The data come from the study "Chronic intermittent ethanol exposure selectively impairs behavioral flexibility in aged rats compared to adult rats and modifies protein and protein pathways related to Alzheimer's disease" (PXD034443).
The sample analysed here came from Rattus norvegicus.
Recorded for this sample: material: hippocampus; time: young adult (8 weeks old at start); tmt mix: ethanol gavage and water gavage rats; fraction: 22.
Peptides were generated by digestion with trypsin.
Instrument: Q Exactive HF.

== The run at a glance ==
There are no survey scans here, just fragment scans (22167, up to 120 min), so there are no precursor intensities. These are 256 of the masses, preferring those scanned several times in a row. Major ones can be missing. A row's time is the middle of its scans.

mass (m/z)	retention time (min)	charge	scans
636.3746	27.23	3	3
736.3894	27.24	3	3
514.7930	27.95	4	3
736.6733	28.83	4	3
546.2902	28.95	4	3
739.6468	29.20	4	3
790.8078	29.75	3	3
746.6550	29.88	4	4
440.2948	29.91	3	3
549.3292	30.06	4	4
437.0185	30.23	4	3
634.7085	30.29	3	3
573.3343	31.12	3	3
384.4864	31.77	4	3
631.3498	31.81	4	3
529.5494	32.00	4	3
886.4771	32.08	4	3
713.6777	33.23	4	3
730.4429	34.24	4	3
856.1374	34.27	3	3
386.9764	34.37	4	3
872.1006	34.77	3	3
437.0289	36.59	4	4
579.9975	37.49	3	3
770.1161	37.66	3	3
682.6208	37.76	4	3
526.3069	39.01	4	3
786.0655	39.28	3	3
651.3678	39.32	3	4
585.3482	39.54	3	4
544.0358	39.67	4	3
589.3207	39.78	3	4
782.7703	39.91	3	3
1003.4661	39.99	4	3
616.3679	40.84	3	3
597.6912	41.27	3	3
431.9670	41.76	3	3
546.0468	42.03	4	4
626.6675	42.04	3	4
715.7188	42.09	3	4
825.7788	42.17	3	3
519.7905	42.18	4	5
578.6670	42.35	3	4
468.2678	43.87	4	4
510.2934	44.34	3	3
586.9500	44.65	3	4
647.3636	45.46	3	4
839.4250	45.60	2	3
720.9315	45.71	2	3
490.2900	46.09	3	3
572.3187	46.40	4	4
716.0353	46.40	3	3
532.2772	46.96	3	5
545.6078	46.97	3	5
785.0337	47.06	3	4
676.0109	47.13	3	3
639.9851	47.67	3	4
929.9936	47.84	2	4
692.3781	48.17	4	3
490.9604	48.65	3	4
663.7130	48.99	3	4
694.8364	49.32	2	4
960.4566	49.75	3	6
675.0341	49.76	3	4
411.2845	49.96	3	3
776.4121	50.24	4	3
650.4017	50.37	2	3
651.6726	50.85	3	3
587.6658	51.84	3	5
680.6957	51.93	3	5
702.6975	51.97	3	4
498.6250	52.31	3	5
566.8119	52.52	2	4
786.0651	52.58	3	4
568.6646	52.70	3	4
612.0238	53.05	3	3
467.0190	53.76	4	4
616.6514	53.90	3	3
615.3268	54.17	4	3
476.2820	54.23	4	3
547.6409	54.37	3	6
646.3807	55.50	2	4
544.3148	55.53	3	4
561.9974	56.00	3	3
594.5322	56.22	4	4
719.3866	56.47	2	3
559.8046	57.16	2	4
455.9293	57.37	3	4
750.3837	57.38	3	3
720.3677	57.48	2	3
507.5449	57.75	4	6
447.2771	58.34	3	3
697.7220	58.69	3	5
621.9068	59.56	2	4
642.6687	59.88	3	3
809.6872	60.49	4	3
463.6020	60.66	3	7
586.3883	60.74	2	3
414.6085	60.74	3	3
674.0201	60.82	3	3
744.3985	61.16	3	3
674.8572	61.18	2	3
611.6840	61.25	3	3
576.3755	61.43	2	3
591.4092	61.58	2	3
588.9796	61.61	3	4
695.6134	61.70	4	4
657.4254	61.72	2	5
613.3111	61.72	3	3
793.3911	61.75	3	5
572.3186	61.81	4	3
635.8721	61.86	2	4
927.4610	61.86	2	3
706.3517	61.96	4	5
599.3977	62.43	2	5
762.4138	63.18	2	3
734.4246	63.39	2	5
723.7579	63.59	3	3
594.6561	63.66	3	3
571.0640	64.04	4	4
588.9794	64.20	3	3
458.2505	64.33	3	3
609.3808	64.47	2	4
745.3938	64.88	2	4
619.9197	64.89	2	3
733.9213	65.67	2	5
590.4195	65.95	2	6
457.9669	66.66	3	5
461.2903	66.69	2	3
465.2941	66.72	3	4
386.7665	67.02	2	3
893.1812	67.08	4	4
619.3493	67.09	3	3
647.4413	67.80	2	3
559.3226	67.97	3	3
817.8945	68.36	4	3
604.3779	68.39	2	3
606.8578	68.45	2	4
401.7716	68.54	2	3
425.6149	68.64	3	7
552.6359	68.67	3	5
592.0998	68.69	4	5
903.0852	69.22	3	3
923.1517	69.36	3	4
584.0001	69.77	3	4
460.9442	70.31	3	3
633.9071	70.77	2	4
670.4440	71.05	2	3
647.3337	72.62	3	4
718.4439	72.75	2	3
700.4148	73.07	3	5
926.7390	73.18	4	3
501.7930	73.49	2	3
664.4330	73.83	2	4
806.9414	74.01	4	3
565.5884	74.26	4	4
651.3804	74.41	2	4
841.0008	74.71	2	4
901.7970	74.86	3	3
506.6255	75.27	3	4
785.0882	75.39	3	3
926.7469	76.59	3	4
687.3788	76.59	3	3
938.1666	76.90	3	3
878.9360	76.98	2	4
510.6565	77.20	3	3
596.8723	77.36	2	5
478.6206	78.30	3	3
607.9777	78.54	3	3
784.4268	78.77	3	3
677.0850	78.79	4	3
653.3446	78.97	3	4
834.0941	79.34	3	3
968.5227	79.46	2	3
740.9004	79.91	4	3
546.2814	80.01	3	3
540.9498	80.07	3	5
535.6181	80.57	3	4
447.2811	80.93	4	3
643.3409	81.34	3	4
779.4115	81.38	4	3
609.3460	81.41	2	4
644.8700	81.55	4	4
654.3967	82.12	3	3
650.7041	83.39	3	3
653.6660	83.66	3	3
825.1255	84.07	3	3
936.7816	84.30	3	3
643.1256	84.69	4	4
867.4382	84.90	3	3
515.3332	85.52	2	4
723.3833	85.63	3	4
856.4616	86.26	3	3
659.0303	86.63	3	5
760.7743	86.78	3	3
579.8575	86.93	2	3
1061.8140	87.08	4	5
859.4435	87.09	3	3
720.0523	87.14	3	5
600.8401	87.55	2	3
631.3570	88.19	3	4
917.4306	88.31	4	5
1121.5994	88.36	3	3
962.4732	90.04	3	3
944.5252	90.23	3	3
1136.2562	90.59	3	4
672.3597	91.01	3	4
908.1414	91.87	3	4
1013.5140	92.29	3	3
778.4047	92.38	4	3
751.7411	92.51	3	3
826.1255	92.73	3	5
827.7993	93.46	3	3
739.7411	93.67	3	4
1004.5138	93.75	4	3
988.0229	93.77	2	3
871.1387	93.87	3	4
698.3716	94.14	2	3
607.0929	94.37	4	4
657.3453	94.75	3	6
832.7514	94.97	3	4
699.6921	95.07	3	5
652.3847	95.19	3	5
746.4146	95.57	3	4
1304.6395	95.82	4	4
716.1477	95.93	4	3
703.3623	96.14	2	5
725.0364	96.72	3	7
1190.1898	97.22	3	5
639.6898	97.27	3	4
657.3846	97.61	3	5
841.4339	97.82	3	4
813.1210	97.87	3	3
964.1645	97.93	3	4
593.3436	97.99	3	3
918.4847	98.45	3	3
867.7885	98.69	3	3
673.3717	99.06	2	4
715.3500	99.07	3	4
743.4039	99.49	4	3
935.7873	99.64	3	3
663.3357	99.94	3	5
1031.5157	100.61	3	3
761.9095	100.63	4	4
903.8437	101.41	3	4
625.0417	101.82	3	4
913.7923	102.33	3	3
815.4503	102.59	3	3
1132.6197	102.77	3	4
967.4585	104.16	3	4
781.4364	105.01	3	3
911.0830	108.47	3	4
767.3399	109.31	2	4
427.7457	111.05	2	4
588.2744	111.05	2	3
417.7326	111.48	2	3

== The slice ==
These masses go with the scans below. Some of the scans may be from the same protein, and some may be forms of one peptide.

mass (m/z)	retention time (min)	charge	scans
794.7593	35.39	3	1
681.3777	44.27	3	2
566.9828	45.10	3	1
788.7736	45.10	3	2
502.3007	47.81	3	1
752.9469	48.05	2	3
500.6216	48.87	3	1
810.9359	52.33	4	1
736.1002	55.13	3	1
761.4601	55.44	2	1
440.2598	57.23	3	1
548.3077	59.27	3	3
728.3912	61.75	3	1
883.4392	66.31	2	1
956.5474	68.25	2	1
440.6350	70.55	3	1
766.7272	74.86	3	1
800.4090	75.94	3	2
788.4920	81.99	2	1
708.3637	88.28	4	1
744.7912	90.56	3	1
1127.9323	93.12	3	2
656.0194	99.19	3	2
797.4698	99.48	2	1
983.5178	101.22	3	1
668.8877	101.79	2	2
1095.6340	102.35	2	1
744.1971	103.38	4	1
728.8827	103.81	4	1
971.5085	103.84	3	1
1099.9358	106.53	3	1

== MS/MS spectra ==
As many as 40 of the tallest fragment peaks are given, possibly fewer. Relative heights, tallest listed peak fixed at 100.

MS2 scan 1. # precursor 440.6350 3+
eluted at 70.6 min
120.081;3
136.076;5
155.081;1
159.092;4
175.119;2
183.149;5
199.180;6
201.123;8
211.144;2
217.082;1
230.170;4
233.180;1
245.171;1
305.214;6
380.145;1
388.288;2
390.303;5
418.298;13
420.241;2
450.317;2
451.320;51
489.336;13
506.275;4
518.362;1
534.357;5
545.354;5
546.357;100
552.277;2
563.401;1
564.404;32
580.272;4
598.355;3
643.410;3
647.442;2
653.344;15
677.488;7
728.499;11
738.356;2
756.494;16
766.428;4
Peaks accounted for: y1 at 451.32; y2 at 564.40; y3 at 677.49; b1 at 418.30; b2 at 489.34; b3 at 546.36; b4 at 643.41; b5 at 756.49; a1 at 390.30; a3 at 518.36; a5 at 728.50; internal GP at 155.08; internal PL-28 at 183.15; internal PL at 211.14; intact tag at 305.21
Putative peptide: (tmtpro)-LAGPLLK(tmtpro)
Match confidence: confident

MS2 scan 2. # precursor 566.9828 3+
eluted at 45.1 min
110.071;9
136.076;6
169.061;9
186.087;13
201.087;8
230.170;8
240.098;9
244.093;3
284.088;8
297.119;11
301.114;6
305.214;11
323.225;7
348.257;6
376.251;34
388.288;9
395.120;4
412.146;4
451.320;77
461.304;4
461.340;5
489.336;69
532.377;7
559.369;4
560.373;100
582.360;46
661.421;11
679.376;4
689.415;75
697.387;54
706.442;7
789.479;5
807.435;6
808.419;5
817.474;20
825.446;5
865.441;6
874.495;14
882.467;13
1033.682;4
Peaks accounted for: y1 at 451.32; y2 at 582.36; y3 at 697.39; y4 at 825.45; y5 at 882.47; b1 at 376.25; b2 at 489.34; b3 at 560.37; b4 at 689.42; b5 at 817.47; b6 at 874.50; y3-18 at 679.38; y4-18 at 807.44; y4-17 at 808.42; y5-17 at 865.44; a1 at 348.26; a2 at 461.34; a3 at 532.38; a4 at 661.42; a5 at 789.48; internal QG at 186.09; internal AE at 201.09; internal QD at 244.09; internal GQD at 301.11; intact tag at 305.21
Putative peptide: (tmtpro)-ALAEQGQDMK(tmtpro)
Match confidence: confident

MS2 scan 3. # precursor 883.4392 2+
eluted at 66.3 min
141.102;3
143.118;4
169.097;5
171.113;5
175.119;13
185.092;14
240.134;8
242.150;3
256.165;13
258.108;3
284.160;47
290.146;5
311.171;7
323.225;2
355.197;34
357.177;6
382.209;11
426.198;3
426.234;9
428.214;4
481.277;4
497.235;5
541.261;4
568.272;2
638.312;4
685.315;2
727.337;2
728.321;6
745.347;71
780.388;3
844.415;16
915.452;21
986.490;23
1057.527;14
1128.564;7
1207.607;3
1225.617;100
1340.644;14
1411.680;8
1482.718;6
Peaks accounted for: y1 at 175.12; y2 at 290.15; y7 at 745.35; y8 at 844.42; y9 at 915.45; y10 at 986.49; y11 at 1057.53; y12 at 1128.56; y13 at 1225.62; y14 at 1340.64; y15 at 1411.68; y16 at 1482.72; b2 at 185.09; b3 at 284.16; b4 at 355.20; b5 at 426.23; b6 at 541.26; b7 at 638.31; b9 at 780.39; y7-18 at 727.34; y7-17 at 728.32; y13-18 at 1207.61; a3 at 256.17; internal PA-28 at 141.10; internal AV-28 at 143.12; internal PA at 169.10; internal AV at 171.11; internal PAA at 240.13; internal AVA at 242.15; internal AAD at 258.11; internal PAAA at 311.17; internal VAAD at 357.18; internal PAAAA at 382.21; internal PAAAAV at 481.28
Putative peptide: (ac)-AAVAADPAAAAVPASAEDR
Match confidence: confident

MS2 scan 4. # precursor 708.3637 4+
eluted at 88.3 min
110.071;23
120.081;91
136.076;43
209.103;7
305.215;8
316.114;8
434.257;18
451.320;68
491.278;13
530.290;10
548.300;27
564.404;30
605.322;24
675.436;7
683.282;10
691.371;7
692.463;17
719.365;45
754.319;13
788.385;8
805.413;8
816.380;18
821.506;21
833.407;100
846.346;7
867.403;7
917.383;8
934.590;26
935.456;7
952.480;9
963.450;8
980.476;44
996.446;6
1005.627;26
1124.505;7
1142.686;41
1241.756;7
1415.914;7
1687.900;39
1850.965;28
Peaks accounted for: y1 at 451.32; y2 at 564.40; y3 at 692.46; y4 at 821.51; y5 at 934.59; y6 at 1005.63; y7 at 1142.69; y8 at 1241.76; y12 at 1687.90; y13 at 1850.97; b1 at 434.26; b2 at 491.28; b3 at 548.30; b4 at 605.32; b5 at 719.37; b6 at 833.41; b7 at 980.48; y3-17 at 675.44; b3-18 at 530.29; b6-17 at 816.38; b7-17 at 963.45; a5 at 691.37; a6 at 805.41; a7 at 952.48; internal HA at 209.10; internal GEE at 316.11; immonium H at 110.07; immonium F at 120.08; immonium Y at 136.08; intact tag at 305.22
Putative peptide: (tmtpro)-EGGGNNFYGEEMVHALEQLK(tmtpro)
Match confidence: confident

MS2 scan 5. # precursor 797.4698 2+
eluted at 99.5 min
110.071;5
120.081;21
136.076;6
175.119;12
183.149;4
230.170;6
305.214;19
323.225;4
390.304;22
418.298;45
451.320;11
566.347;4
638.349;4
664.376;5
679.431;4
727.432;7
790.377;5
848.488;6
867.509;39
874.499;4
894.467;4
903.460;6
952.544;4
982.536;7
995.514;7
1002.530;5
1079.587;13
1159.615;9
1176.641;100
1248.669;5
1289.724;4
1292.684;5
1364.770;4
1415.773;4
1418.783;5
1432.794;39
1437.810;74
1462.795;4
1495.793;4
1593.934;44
Peaks accounted for: y1 at 175.12; y7 at 867.51; y8 at 982.54; y9 at 1079.59; y10 at 1176.64; b1 at 418.30; b4 at 727.43; b5 at 874.50; y10-17 at 1159.62; a1 at 390.30; precursor at 1593.93; immonium F at 120.08; intact tag at 305.21
Putative peptide: (tmtpro)-LPPDFFSVLVR
Match confidence: confident

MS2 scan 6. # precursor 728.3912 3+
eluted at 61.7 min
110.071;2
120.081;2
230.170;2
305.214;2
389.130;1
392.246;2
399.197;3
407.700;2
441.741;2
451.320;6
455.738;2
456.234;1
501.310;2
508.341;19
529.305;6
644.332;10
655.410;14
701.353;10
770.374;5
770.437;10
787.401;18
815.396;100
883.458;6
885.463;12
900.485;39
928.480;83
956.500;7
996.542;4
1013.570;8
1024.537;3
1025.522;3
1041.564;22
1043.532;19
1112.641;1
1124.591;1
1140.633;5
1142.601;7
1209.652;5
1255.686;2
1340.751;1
Peaks accounted for: y1 at 451.32; y2 at 508.34; y3 at 655.41; y4 at 770.44; y5 at 885.46; y6 at 956.50; y7 at 1043.53; y8 at 1142.60; y9 at 1255.69; b1 at 392.25; b2 at 529.31; b3 at 644.33; b4 at 701.35; b5 at 815.40; b6 at 928.48; b7 at 1041.56; b8 at 1140.63; y7-18 at 1025.52; y8-18 at 1124.59; b5-18^2 at 399.20; b6-18^2 at 455.74; b6-17^2 at 456.23; b7-17 at 1024.54; b9-18 at 1209.65; a2 at 501.31; a5 at 787.40; a6 at 900.49; a7 at 1013.57; a8 at 1112.64; internal SADD at 389.13; immonium H at 110.07; immonium F at 120.08; intact tag at 305.21
Putative peptide: (tmtpro)-SHDGNLLVSADDFGK(tmtpro)
Match confidence: confident

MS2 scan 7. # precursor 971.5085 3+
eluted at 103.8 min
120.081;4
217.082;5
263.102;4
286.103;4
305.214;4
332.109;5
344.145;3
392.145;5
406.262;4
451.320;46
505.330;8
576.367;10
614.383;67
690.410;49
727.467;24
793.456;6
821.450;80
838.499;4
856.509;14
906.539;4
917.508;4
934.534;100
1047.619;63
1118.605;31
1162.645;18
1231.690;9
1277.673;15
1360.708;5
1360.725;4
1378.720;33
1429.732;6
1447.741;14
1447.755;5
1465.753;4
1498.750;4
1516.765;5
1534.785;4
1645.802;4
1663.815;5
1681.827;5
Peaks accounted for: y1 at 451.32; y2 at 614.38; y3 at 727.47; y4 at 856.51; y6 at 1118.61; y7 at 1231.69; y8 at 1360.73; y9 at 1447.76; y10 at 1534.79; b1 at 406.26; b2 at 505.33; b3 at 576.37; b4 at 690.41; b5 at 821.45; b6 at 934.53; b7 at 1047.62; b8 at 1162.65; b9 at 1277.67; b10 at 1378.72; b11 at 1465.75; b13 at 1681.83; y4-18 at 838.50; b6-17 at 917.51; b10-18 at 1360.71; b11-18 at 1447.74; b13-18 at 1663.82; a5 at 793.46; a6 at 906.54; internal DT at 217.08; internal FD at 263.10; internal DDT at 332.11; internal IDD at 344.15; internal FDE at 392.15; immonium F at 120.08; intact tag at 305.21
Putative peptide: (tmtpro)-TVANMLIDDTSSEIFDELYK(tmtpro)
Match confidence: confident

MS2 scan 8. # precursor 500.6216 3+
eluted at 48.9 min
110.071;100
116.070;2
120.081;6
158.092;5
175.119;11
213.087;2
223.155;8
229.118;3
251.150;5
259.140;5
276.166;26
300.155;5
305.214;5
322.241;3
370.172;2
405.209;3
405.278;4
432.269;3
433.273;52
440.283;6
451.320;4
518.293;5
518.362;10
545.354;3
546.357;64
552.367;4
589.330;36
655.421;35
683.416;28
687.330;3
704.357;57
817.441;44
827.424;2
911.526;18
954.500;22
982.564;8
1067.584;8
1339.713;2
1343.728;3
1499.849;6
Peaks accounted for: y1 at 175.12; y2 at 276.17; y3 at 405.21; y4 at 518.29; y5 at 589.33; y6 at 704.36; y7 at 817.44; y8 at 954.50; y9 at 1067.58; b1 at 433.27; b2 at 546.36; b3 at 683.42; b5 at 911.53; b6 at 982.56; y1-17 at 158.09; y2-17 at 259.14; y6-17 at 687.33; a1 at 405.28; a2 at 518.36; a3 at 655.42; precursor at 1499.85; internal LH-28 at 223.16; internal ID at 229.12; internal LH at 251.15; internal IDA at 300.16; immonium H at 110.07; intact tag at 305.21
Putative peptide: (tmtpro)-QLHIDALETR
Match confidence: confident

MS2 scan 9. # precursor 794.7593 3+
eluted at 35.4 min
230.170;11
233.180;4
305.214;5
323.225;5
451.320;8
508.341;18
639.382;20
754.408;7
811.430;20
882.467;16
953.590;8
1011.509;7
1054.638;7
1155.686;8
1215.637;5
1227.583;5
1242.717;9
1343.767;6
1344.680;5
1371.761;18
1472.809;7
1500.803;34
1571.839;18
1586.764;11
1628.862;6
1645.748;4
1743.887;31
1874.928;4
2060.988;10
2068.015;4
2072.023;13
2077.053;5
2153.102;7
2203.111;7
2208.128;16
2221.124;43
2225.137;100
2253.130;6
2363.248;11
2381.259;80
Peaks accounted for: y1 at 451.32; y2 at 508.34; y3 at 639.38; y4 at 754.41; y5 at 811.43; y6 at 882.47; y7 at 1011.51; y9 at 1227.58; y13 at 1645.75; b3 at 953.59; b4 at 1054.64; b5 at 1155.69; b6 at 1242.72; b7 at 1371.76; b8 at 1500.80; b9 at 1571.84; b10 at 1628.86; b11 at 1743.89; b12 at 1874.93; a7 at 1343.77; a8 at 1472.81; intact tag at 305.21
Putative peptide: (tmtpro)-K(tmtpro)SETTSEEAGDMGK(tmtpro)
Match confidence: confident

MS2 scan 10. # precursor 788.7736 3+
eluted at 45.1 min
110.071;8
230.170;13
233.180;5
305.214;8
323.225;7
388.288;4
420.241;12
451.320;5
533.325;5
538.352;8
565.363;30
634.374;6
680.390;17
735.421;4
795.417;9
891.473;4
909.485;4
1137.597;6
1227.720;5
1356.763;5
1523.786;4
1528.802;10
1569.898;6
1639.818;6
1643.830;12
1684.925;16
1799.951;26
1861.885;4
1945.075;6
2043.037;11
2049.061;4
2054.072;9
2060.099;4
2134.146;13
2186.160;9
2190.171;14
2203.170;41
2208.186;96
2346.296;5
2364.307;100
Peaks accounted for: no assignments
Putative peptide: unassigned

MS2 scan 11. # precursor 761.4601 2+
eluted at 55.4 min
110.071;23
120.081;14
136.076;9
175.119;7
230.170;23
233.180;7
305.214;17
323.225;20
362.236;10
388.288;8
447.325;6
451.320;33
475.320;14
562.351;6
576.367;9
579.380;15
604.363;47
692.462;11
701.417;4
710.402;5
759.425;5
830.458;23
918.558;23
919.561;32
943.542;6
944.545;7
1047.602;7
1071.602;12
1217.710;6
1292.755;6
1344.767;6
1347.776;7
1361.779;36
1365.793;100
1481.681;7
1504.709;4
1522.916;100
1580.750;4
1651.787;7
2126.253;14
Peaks accounted for: y1 at 451.32; y2 at 579.38; y3 at 692.46; y5 at 918.56; y6 at 1047.60; b1 at 362.24; b2 at 475.32; b3 at 604.36; b4 at 701.42; b5 at 830.46; b6 at 943.54; b7 at 1071.60; y2-17 at 562.35; a2 at 447.33; a3 at 576.37; intact tag at 305.21; b6 M+1 at 944.55
Putative peptide: (tmtpro)-GLEPEIQK(tmtpro)
Match confidence: confident

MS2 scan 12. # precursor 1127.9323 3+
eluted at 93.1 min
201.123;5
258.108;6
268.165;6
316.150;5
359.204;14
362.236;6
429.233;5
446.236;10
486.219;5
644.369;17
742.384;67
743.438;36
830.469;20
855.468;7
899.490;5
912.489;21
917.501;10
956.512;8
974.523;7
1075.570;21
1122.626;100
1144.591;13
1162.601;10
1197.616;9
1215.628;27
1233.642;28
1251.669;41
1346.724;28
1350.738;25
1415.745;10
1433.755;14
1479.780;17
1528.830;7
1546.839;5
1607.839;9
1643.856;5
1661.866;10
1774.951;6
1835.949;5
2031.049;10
Peaks accounted for: y3 at 359.20; y4 at 446.24; y7 at 742.38; y8 at 855.47; y9 at 912.49; y11 at 1122.63; y12 at 1251.67; y13 at 1350.74; y14 at 1479.78; y15 at 1607.84; y17 at 1835.95; b1 at 362.24; b4 at 644.37; b5 at 743.44; b6 at 830.47; b7 at 917.50; b8 at 974.52; b9 at 1075.57; b10 at 1162.60; b11 at 1233.64; b12 at 1346.72; b13 at 1433.76; b14 at 1546.84; b15 at 1661.87; b16 at 1774.95; b7-18 at 899.49; b8-18 at 956.51; b10-18 at 1144.59; b11-18 at 1215.63; b13-18 at 1415.75; b14-18 at 1528.83; b15-18 at 1643.86; internal LS at 201.12; internal QE at 258.11; internal PLG at 268.17; internal SLD at 316.15; internal LSLD at 429.23; internal DLQE at 486.22
Putative peptide: (tmtpro)-GPGQVSSGTSALSLDLQEVEPLGLPQASPSR
Match confidence: confident

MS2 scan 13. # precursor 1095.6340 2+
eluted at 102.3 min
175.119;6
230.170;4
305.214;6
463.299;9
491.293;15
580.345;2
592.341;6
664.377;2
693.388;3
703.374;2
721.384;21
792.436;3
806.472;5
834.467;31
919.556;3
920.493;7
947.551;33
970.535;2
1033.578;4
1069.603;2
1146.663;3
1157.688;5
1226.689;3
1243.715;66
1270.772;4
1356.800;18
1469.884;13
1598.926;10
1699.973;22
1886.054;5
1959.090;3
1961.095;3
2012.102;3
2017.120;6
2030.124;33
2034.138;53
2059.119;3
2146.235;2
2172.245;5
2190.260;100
Peaks accounted for: y1 at 175.12; y5 at 664.38; y6 at 792.44; y7 at 920.49; y8 at 1033.58; y9 at 1146.66; y10 at 1243.72; y11 at 1356.80; y12 at 1469.88; y13 at 1598.93; y14 at 1699.97; b1 at 491.29; b2 at 592.34; b3 at 721.38; b4 at 834.47; b5 at 947.55; b7 at 1157.69; b8 at 1270.77; y10-17 at 1226.69; b3-18 at 703.37; a1 at 463.30; a3 at 693.39; a4 at 806.47; a5 at 919.56; precursor at 2190.26; internal PLIQQ at 580.35; intact tag at 305.21
Putative peptide: (tmtpro)-WTELLPLIQQYQVVR
Match confidence: confident

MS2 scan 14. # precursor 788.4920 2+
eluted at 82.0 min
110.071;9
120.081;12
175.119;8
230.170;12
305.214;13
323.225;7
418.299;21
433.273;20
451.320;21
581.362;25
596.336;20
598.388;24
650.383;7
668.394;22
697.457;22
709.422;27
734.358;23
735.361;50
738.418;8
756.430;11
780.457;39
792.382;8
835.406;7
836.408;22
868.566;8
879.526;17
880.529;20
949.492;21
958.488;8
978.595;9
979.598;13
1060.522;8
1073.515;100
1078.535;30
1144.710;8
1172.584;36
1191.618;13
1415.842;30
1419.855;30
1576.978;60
Peaks accounted for: y1 at 451.32; y2 at 598.39; y3 at 697.46; b1 at 433.27; b2 at 596.34; b3 at 709.42; b4 at 780.46; b5 at 879.53; b6 at 978.60; y2-17 at 581.36; immonium F at 120.08; intact tag at 305.21
Putative peptide: (tmtpro)-QYLAVVFK(tmtpro)
Match confidence: confident

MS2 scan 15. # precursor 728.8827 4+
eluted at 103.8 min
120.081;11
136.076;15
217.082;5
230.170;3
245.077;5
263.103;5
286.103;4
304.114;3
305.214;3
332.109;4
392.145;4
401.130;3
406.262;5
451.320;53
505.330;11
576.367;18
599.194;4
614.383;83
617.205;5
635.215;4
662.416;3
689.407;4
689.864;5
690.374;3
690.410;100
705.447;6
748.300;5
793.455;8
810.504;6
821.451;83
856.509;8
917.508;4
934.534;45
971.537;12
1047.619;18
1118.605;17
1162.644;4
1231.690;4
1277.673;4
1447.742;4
Same neutral mass as scan 7, at another charge and at about the same time. Shared peaks include that scan's b7, b8, b9, y1, y2, y4, y6 and y7.
Peaks accounted for: y1 at 451.32; y2 at 614.38; y4 at 856.51; y5 at 971.54; y6 at 1118.61; y7 at 1231.69; b1 at 406.26; b2 at 505.33; b3 at 576.37; b4 at 690.41; b5 at 821.45; b6 at 934.53; b7 at 1047.62; b8 at 1162.64; b9 at 1277.67; b6-17 at 917.51; a4 at 662.42; a5 at 793.46; internal DT at 217.08; internal DE at 245.08; internal FD at 263.10; internal DTS-18 at 286.10; internal DTS at 304.11; internal DDT at 332.11; internal FDE at 392.15; immonium F at 120.08; immonium Y at 136.08; intact tag at 305.21
Putative peptide: (tmtpro)-TVANMLIDDTSSEIFDELYK(tmtpro)
Match confidence: confident

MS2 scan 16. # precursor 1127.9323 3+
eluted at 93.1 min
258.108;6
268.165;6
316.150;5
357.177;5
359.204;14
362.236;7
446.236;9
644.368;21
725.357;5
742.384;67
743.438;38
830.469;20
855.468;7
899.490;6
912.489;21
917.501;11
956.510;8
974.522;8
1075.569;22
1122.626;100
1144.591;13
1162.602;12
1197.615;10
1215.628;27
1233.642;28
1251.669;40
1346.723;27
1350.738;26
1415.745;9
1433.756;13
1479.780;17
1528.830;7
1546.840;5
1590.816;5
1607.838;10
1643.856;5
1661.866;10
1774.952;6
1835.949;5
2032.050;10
The same precursor as scan 12 and at about the same time. Recurring here: scan 12's y8, y9, y11, y12, y13, y14, y15 and y17.
Peaks accounted for: y3 at 359.20; y4 at 446.24; y7 at 742.38; y8 at 855.47; y9 at 912.49; y11 at 1122.63; y12 at 1251.67; y13 at 1350.74; y14 at 1479.78; y15 at 1607.84; y17 at 1835.95; b1 at 362.24; b4 at 644.37; b5 at 743.44; b6 at 830.47; b7 at 917.50; b8 at 974.52; b9 at 1075.57; b10 at 1162.60; b11 at 1233.64; b12 at 1346.72; b13 at 1433.76; b14 at 1546.84; b15 at 1661.87; b16 at 1774.95; b18 at 2032.05; y7-17 at 725.36; y15-17 at 1590.82; b7-18 at 899.49; b8-18 at 956.51; b10-18 at 1144.59; b11-18 at 1215.63; b13-18 at 1415.75; b14-18 at 1528.83; b15-18 at 1643.86; internal QE at 258.11; internal PLG at 268.17; internal SLD at 316.15; internal DLQ at 357.18
Putative peptide: (tmtpro)-GPGQVSSGTSALSLDLQEVEPLGLPQASPSR
Match confidence: confident

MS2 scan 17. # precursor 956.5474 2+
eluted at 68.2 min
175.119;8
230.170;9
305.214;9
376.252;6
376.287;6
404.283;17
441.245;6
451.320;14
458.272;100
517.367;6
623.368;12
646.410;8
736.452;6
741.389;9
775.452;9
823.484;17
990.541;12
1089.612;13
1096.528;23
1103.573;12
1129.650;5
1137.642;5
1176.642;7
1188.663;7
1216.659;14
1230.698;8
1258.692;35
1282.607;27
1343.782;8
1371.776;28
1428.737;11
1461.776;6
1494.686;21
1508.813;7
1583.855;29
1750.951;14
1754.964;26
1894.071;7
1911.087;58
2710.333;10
Peaks accounted for: y1 at 451.32; y3 at 623.37; y4 at 736.45; y5 at 823.48; y8 at 1137.64; y11 at 1508.81; b1 at 404.28; b2 at 517.37; b3 at 646.41; b4 at 775.45; b6 at 990.54; b7 at 1089.61; b8 at 1176.64; b11 at 1461.78; a1 at 376.29; intact tag at 305.21
Putative peptide: (tmtpro)-VLEETNVSLGDK(tmtpro)
Match confidence: confident

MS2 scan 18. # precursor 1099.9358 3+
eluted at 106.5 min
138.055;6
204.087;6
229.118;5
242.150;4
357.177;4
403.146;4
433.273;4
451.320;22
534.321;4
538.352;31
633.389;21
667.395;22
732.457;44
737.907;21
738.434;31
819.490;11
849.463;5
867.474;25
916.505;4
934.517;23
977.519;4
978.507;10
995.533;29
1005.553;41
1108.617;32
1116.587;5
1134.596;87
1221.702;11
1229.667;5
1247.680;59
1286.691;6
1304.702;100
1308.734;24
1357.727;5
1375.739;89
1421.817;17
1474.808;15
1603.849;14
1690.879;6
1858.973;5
Peaks accounted for: y1 at 451.32; y2 at 538.35; y3 at 667.40; y4 at 738.43; y5 at 867.47; y6 at 995.53; y7 at 1108.62; y8 at 1221.70; y9 at 1308.73; y10 at 1421.82; b1 at 433.27; b2 at 534.32; b3 at 633.39; b4 at 732.46; b5 at 819.49; b6 at 934.52; b7 at 1005.55; b8 at 1134.60; b9 at 1247.68; b10 at 1304.70; b11 at 1375.74; b12 at 1474.81; b13 at 1603.85; b14 at 1690.88; y5-18 at 849.46; y6-18 at 977.52; y6-17 at 978.51; b6-18 at 916.51; b8-18 at 1116.59; b9-18 at 1229.67; b10-18 at 1286.69; b11-18 at 1357.73; b16-18 at 1858.97; internal VE at 229.12; internal LQ at 242.15; internal GAVE at 357.18; internal SDAE at 403.15
Putative peptide: (tmtpro)-QTVVSDAELGAVESSVISLLQEAESK(tmtpro)
Match confidence: confident

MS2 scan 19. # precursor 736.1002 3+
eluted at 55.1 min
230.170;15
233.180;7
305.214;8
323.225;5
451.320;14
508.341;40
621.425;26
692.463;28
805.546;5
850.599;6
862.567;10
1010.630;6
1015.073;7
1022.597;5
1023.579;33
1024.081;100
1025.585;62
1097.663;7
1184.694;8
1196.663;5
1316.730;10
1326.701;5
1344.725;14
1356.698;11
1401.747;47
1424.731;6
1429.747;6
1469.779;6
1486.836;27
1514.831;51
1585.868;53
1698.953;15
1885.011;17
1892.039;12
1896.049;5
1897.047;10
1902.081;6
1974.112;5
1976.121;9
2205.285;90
Peaks accounted for: y1 at 451.32; y2 at 508.34; y3 at 621.43; y4 at 692.46; y5 at 805.55; y6 at 862.57; y7 at 1022.60; y9 at 1196.66; y10 at 1356.70; y11 at 1469.78; b2 at 850.60; b3 at 1010.63; b4 at 1097.66; b5 at 1184.69; b6 at 1344.73; b7 at 1401.75; b8 at 1514.83; b9 at 1585.87; b10 at 1698.95; a6 at 1316.73; a8 at 1486.84; intact tag at 305.21
Putative peptide: (tmtpro)-K(tmtpro)LC(cam)SSC(cam)GLALGK(tmtpro)
Match confidence: confident

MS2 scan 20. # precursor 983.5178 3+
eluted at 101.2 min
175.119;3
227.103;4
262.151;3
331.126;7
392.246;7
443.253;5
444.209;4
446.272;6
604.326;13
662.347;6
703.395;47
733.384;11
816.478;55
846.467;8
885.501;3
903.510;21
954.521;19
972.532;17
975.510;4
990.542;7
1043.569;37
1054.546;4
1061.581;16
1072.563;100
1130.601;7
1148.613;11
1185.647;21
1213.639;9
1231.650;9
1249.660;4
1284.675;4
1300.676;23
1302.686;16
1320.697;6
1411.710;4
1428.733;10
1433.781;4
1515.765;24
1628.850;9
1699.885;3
Peaks accounted for: y1 at 175.12; y2 at 262.15; y4 at 446.27; y6 at 662.35; y7 at 733.38; y8 at 846.47; y9 at 975.51; y10 at 1072.56; y11 at 1185.65; y12 at 1300.68; y13 at 1428.73; y14 at 1515.77; y15 at 1628.85; y16 at 1699.89; b1 at 392.25; b3 at 604.33; b4 at 703.40; b5 at 816.48; b6 at 903.51; b7 at 990.54; b8 at 1061.58; b9 at 1148.61; b10 at 1249.66; b11 at 1320.70; b12 at 1433.78; y10-18 at 1054.55; y13-17 at 1411.71; b6-18 at 885.50; b7-18 at 972.53; b8-18 at 1043.57; b9-18 at 1130.60; b10-18 at 1231.65; b11-18 at 1302.69; internal PE at 227.10; internal SQD at 331.13; internal LSQD at 444.21
Putative peptide: (tmtpro)-SPDVISSASTALSQDIPEIASEALSR
Match confidence: confident

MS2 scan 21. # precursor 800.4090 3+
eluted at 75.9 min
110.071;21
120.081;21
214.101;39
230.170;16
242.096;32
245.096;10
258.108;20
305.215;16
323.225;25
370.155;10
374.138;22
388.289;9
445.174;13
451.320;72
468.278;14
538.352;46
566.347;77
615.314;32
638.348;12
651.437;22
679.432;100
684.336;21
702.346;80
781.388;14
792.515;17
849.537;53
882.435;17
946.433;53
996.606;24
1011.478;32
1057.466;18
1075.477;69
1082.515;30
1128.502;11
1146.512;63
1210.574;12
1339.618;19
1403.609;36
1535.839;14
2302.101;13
Peaks accounted for: y1 at 451.32; y2 at 566.35; y3 at 679.43; y4 at 792.52; y5 at 849.54; y6 at 996.61; b1 at 468.28; b2 at 615.31; b3 at 702.35; b5 at 946.43; b6 at 1075.48; b7 at 1146.51; b9 at 1403.61; b3-64 at 638.35; b3-18 at 684.34; b4-18 at 781.39; b5-64 at 882.44; b6-64 at 1011.48; b6-18 at 1057.47; b7-64 at 1082.52; b7-18 at 1128.50; b8-64 at 1210.57; b9-64 at 1339.62; internal PM(ox) at 245.10; internal QE at 258.11; internal PM(ox)E at 374.14; internal PM(ox)EA at 445.17; immonium F at 120.08; intact tag at 305.22
Putative peptide: (tmtpro)-YM(ox)SPM(ox)EAQEFGILDK(tmtpro)
Match confidence: confident

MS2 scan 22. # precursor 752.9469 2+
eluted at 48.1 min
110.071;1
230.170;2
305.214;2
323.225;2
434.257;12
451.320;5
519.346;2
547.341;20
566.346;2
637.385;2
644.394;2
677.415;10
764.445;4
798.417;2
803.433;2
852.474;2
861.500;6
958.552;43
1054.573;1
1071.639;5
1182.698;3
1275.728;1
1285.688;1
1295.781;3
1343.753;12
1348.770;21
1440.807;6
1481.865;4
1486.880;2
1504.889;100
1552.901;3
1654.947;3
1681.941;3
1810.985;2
Peaks accounted for: y1 at 451.32; y3 at 677.42; y4 at 764.45; y5 at 861.50; y6 at 958.55; y7 at 1071.64; b1 at 434.26; b2 at 547.34; b3 at 644.39; b7 at 1054.57; a2 at 519.35; precursor at 1504.89; intact tag at 305.21
Putative peptide: (tmtpro)-ELPPSPEK(tmtpro)
Match confidence: confident

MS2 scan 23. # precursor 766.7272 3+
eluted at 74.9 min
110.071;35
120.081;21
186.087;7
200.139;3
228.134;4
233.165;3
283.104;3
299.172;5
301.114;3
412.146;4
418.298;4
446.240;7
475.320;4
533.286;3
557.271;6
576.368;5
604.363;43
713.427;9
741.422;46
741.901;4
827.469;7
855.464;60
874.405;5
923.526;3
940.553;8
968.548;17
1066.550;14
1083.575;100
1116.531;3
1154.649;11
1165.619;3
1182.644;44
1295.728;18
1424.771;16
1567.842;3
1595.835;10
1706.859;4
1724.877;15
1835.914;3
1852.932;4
Peaks accounted for: no assignments
Putative peptide: no confident match

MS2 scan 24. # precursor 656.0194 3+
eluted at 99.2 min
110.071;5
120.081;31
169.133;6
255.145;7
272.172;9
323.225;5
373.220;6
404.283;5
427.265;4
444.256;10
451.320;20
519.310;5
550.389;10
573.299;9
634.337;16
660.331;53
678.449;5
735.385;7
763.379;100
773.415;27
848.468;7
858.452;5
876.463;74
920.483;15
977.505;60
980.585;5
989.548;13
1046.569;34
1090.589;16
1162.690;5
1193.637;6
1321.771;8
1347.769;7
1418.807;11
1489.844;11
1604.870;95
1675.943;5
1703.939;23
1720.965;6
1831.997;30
Peaks accounted for: y2 at 272.17; y3 at 373.22; y4 at 444.26; y5 at 573.30; y6 at 660.33; y7 at 773.42; y8 at 920.48; y9 at 977.51; y10 at 1090.59; b1 at 404.28; b2 at 519.31; b3 at 634.34; b4 at 763.38; b5 at 876.46; b6 at 989.55; b7 at 1046.57; b8 at 1193.64; y2-17 at 255.15; b5-18 at 858.45; a4 at 735.39; a5 at 848.47; immonium F at 120.08
Putative peptide: (tmtpro)-VDDEILGFISEATPR
Match confidence: confident

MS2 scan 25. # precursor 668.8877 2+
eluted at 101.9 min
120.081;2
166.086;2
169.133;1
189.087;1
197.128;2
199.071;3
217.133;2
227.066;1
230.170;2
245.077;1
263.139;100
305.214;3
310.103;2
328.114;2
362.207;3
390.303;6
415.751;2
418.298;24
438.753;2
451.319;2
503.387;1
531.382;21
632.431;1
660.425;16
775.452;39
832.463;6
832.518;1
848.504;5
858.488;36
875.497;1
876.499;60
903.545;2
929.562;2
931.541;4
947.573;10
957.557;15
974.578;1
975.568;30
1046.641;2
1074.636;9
Peaks accounted for: y1 at 166.09; y2 at 263.14; y3 at 362.21; b1 at 418.30; b2 at 531.38; b3 at 660.43; b4 at 775.45; b5 at 876.50; b6 at 975.57; b7 at 1074.64; b5-18 at 858.49; b6-18 at 957.56; a1 at 390.30; a2 at 503.39; a3 at 632.43; a5 at 848.50; a6 at 947.57; a7 at 1046.64; internal VP-28 at 169.13; internal VP at 197.13; internal ED-18 at 227.07; internal ED at 245.08; immonium F at 120.08; intact tag at 305.21
Putative peptide: (tmtpro)-IIEDTVVPF
Match confidence: confident

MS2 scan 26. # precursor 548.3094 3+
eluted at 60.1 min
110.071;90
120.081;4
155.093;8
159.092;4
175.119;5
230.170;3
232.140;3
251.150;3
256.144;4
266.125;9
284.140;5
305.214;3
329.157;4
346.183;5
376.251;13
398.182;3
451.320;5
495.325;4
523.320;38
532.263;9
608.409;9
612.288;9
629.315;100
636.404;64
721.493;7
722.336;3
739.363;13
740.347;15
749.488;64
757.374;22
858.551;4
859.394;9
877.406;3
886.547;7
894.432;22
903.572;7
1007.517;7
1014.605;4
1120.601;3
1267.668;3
Peaks accounted for: y1 at 175.12; y2 at 232.14; y3 at 346.18; y4 at 532.26; y5 at 629.32; y6 at 757.37; y7 at 894.43; y8 at 1007.52; y9 at 1120.60; y10 at 1267.67; b1 at 376.25; b2 at 523.32; b3 at 636.40; b4 at 749.49; b5 at 886.55; b6 at 1014.61; y3-17 at 329.16; y5-17 at 612.29; y6-17 at 740.35; y7-17 at 877.41; a2 at 495.33; a3 at 608.41; a4 at 721.49; a5 at 858.55; internal LH at 251.15; internal PW-28 at 256.14; internal HQ at 266.13; internal PW at 284.14; internal PWN at 398.18; immonium H at 110.07; immonium F at 120.08; immonium W at 159.09; intact tag at 305.21
Putative peptide: (tmtpro)-AFLLHQPWNGR
Match confidence: confident

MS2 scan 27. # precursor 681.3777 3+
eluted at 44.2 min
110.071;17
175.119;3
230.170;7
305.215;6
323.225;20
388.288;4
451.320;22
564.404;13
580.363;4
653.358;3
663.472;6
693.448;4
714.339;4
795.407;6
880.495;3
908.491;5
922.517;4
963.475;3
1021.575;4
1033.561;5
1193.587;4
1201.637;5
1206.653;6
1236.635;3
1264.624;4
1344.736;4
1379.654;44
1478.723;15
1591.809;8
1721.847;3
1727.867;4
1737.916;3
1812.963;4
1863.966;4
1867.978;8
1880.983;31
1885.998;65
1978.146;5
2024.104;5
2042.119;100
Peaks accounted for: y1 at 451.32; y2 at 564.40; y3 at 663.47; b6 at 1033.56; b7 at 1193.59; b8 at 1264.62; b9 at 1379.65; b10 at 1478.72; b11 at 1591.81; a8 at 1236.64; precursor at 2042.12; intact tag at 305.22
Putative peptide: (tmtpro)-RLNSEEC(cam)ADVLK(tmtpro)
Match confidence: confident

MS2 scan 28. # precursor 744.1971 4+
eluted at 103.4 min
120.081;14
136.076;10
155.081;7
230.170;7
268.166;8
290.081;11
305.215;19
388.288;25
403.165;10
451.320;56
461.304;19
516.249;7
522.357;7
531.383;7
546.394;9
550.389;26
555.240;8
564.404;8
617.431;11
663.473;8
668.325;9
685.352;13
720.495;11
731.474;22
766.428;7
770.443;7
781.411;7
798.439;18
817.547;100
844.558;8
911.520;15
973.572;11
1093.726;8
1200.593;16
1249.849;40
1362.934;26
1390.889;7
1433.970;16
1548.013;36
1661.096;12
Peaks accounted for: y1 at 451.32; y2 at 550.39; y3 at 663.47; y4 at 720.50; y5 at 817.55; y6 at 1249.85; y7 at 1362.93; y8 at 1433.97; y9 at 1548.01; y10 at 1661.10; b7 at 685.35; b8 at 798.44; b9 at 911.52; b11 at 1200.59; b6-17 at 555.24; b7-17 at 668.33; b8-17 at 781.41; a8 at 770.44; internal PG at 155.08; internal PGL at 268.17; internal C(cam)E at 290.08; internal LC(cam)E at 403.17; internal LLC(cam)E at 516.25; internal IK(tmtpro) at 546.39; internal AIK(tmtpro) at 617.43; internal NAIK(tmtpro) at 731.47; intact tag at 305.22
Putative peptide: TGLENGILLC(cam)ELLNAIK(tmtpro)PGLVK(tmtpro)
Match confidence: confident

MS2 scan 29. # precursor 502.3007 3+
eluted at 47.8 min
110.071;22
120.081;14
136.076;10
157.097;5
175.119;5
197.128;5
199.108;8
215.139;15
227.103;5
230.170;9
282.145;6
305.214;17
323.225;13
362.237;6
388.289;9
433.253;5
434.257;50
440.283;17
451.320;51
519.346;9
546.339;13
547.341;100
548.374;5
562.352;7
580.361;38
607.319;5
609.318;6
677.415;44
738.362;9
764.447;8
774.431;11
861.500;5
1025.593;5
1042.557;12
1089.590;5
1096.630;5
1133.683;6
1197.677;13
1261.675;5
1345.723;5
Same neutral mass as scan 22, in a different charge state and at about the same time. The peaks in common include scan 22's b1, b2, y1, y3, y4 and y5.
Peaks accounted for: y1 at 451.32; y2 at 580.36; y3 at 677.42; y4 at 764.45; y5 at 861.50; b1 at 434.26; b2 at 547.34; y2-18 at 562.35; a2 at 519.35; internal PE-28 at 199.11; internal PE at 227.10; internal PPS at 282.15; intact tag at 305.21
Putative peptide: (tmtpro)-ELPPSPEK(tmtpro)
Match confidence: confident

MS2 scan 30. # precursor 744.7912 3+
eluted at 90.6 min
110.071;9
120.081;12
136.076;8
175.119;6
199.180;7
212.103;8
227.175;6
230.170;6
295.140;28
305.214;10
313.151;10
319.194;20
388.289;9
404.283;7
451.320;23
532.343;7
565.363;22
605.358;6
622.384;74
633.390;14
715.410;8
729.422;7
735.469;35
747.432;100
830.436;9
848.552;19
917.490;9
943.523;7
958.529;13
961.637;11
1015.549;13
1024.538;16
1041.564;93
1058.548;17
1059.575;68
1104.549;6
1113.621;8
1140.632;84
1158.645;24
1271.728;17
Peaks accounted for: y1 at 451.32; y2 at 565.36; y3 at 622.38; y4 at 735.47; y5 at 848.55; y6 at 961.64; b2 at 532.34; b3 at 633.39; b4 at 747.43; b6 at 958.53; b7 at 1059.58; b8 at 1158.65; b9 at 1271.73; y3-17 at 605.36; b4-18 at 729.42; b7-18 at 1041.56; b8-18 at 1140.63; internal II-28 at 199.18; internal NP at 212.10; internal II at 227.18; internal TNP-18 at 295.14; internal TNP at 313.15; intact tag at 305.21
Putative peptide: (tmtpro)-NLTNPNTVIILIGNK(tmtpro)
Match confidence: confident

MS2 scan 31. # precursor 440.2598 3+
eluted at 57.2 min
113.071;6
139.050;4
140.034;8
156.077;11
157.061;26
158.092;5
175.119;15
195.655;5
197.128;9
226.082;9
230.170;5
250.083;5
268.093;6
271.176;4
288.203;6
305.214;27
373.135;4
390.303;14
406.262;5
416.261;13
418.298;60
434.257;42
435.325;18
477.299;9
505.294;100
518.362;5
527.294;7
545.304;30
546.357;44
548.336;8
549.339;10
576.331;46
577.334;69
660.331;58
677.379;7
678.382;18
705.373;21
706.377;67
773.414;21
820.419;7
Peaks accounted for: y1 at 175.12; y2 at 288.20; y3 at 416.26; y4 at 545.30; y5 at 660.33; y6 at 773.41; b1 at 418.30; b2 at 546.36; y1-17 at 158.09; y2-17 at 271.18; y4-18 at 527.29; a1 at 390.30; a2 at 518.36; precursor-18^3 at 434.26; internal DEQ at 373.14; intact tag at 305.21
Putative peptide: (tmtpro)-LQIDEQLR
Match confidence: confident

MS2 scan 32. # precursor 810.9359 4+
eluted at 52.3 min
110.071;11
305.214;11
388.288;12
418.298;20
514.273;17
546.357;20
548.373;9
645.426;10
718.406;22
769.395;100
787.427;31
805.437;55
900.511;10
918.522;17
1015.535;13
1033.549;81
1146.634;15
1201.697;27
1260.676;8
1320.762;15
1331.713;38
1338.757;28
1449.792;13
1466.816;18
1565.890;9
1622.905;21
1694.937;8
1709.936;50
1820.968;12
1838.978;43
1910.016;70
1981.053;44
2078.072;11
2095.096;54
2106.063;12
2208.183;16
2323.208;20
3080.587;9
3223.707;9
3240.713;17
Peaks accounted for: y5 at 514.27; y8 at 769.40; y9 at 1201.70; y10 at 1338.76; y11 at 1466.82; y12 at 1565.89; y13 at 1622.91; y14 at 1709.94; y15 at 1838.98; y16 at 1910.02; y17 at 1981.05; y18 at 2095.10; y19 at 2208.18; y20 at 2323.21; b1 at 418.30; b2 at 546.36; b4 at 718.41; b5 at 805.44; b6 at 918.52; b7 at 1033.55; b8 at 1146.63; b9 at 1260.68; b10 at 1331.71; y11-17 at 1449.79; y15-18 at 1820.97; y18-17 at 2078.07; b5-18 at 787.43; b6-18 at 900.51; b7-18 at 1015.54; precursor at 3240.71; immonium H at 110.07; intact tag at 305.21
Putative peptide: (tmtpro)-IQDGSLDLNAAESGVQHK(tmtpro)PSAPQGGR
Match confidence: confident

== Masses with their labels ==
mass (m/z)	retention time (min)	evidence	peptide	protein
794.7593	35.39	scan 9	(tmtpro)-K(tmtpro)SETTSEEAGDMGK(tmtpro)	Mia3
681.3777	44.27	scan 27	(tmtpro)-RLNSEEC(cam)ADVLK(tmtpro)	Wdr11
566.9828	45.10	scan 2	(tmtpro)-ALAEQGQDMK(tmtpro)	Jakmip3
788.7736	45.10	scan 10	unknown	-
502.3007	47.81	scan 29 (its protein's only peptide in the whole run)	(tmtpro)-ELPPSPEK(tmtpro)	Map4 (rests on one peptide)
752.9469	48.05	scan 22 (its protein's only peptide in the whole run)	(tmtpro)-ELPPSPEK(tmtpro)	Map4 (rests on one peptide)
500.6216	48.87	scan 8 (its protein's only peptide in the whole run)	(tmtpro)-QLHIDALETR	Snx16 (rests on one peptide)
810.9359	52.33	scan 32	(tmtpro)-IQDGSLDLNAAESGVQHK(tmtpro)PSAPQGGR	Rab14
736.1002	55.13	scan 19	(tmtpro)-K(tmtpro)LC(cam)SSC(cam)GLALGK(tmtpro)	Limch1
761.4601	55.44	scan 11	(tmtpro)-GLEPEIQK(tmtpro)	Cep131
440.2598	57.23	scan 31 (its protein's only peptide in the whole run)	(tmtpro)-LQIDEQLR	Fxr2 (or a close relative) (rests on one peptide)
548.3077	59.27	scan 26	(tmtpro)-AFLLHQPWNGR	Wdr11
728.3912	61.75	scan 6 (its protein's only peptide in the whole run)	(tmtpro)-SHDGNLLVSADDFGK(tmtpro)	Eml2 (rests on one peptide)
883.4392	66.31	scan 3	(ac)-AAVAADPAAAAVPASAEDR	Usp11
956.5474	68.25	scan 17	(tmtpro)-VLEETNVSLGDK(tmtpro)	Mia3
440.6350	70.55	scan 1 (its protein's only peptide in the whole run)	(tmtpro)-LAGPLLK(tmtpro)	Aldh18a1 (rests on one peptide)
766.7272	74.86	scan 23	unknown	-
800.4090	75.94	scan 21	(tmtpro)-YM(ox)SPM(ox)EAQEFGILDK(tmtpro)	Clpp
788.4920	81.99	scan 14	(tmtpro)-QYLAVVFK(tmtpro)	Wdr11
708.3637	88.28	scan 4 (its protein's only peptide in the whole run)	(tmtpro)-EGGGNNFYGEEMVHALEQLK(tmtpro)	Gss (rests on one peptide)
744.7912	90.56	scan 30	(tmtpro)-NLTNPNTVIILIGNK(tmtpro)	Rab14
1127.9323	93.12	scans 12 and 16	(tmtpro)-GPGQVSSGTSALSLDLQEVEPLGLPQASPSR	Edc4
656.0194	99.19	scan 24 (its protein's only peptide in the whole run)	(tmtpro)-VDDEILGFISEATPR	Tmpo (rests on one peptide)
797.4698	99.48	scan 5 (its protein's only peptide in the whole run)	(tmtpro)-LPPDFFSVLVR	Wdr24 (rests on one peptide)
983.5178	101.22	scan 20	(tmtpro)-SPDVISSASTALSQDIPEIASEALSR	Edc4
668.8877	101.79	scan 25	(tmtpro)-IIEDTVVPF	Limch1
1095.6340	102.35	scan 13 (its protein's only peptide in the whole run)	(tmtpro)-WTELLPLIQQYQVVR	Rnh1 (rests on one peptide)
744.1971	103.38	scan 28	TGLENGILLC(cam)ELLNAIK(tmtpro)PGLVK(tmtpro)	Limch1
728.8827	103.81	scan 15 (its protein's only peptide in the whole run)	(tmtpro)-TVANMLIDDTSSEIFDELYK(tmtpro)	Tnfaip8l3 (rests on one peptide)
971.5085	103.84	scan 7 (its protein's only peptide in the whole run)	(tmtpro)-TVANMLIDDTSSEIFDELYK(tmtpro)	Tnfaip8l3 (rests on one peptide)
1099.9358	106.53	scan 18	(tmtpro)-QTVVSDAELGAVESSVISLLQEAESK(tmtpro)	Wdr11

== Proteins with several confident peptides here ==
- Scans 9 and 17: 2 peptides of MIA SH3 domain ER export factor 3 (Mia3, A0ABK0LMS4). These scans cover residues 776-789 and 1337-1348 of its 1968 residues.
- Scans 12, 16 and 20: 2 peptides of Enhancer of mRNA-decapping protein 4 (Edc4, Q3ZAV8). These scans cover residues 701-731 and 734-759 of its 1407 residues.
- Scans 14, 18, 26 and 27: 4 peptides of WD repeat domain 11 (Wdr11, A0A8I6ACB1). These scans cover residues 581-588, 641-666, 857-867 and 1099-1110 of its 1224 residues.
- Scans 19, 25 and 28: 3 peptides of LIM and calponin homology domains 1 (Limch1, A0A8I6A611). These scans cover residues 46-67, 1275-1283 and 1466-1477 of its 1538 residues.
- Scans 30 and 32: 2 peptides of Ras-related protein Rab-14 (Rab14, P61107). These scans cover residues 111-125 and 176-201 of its 215 residues.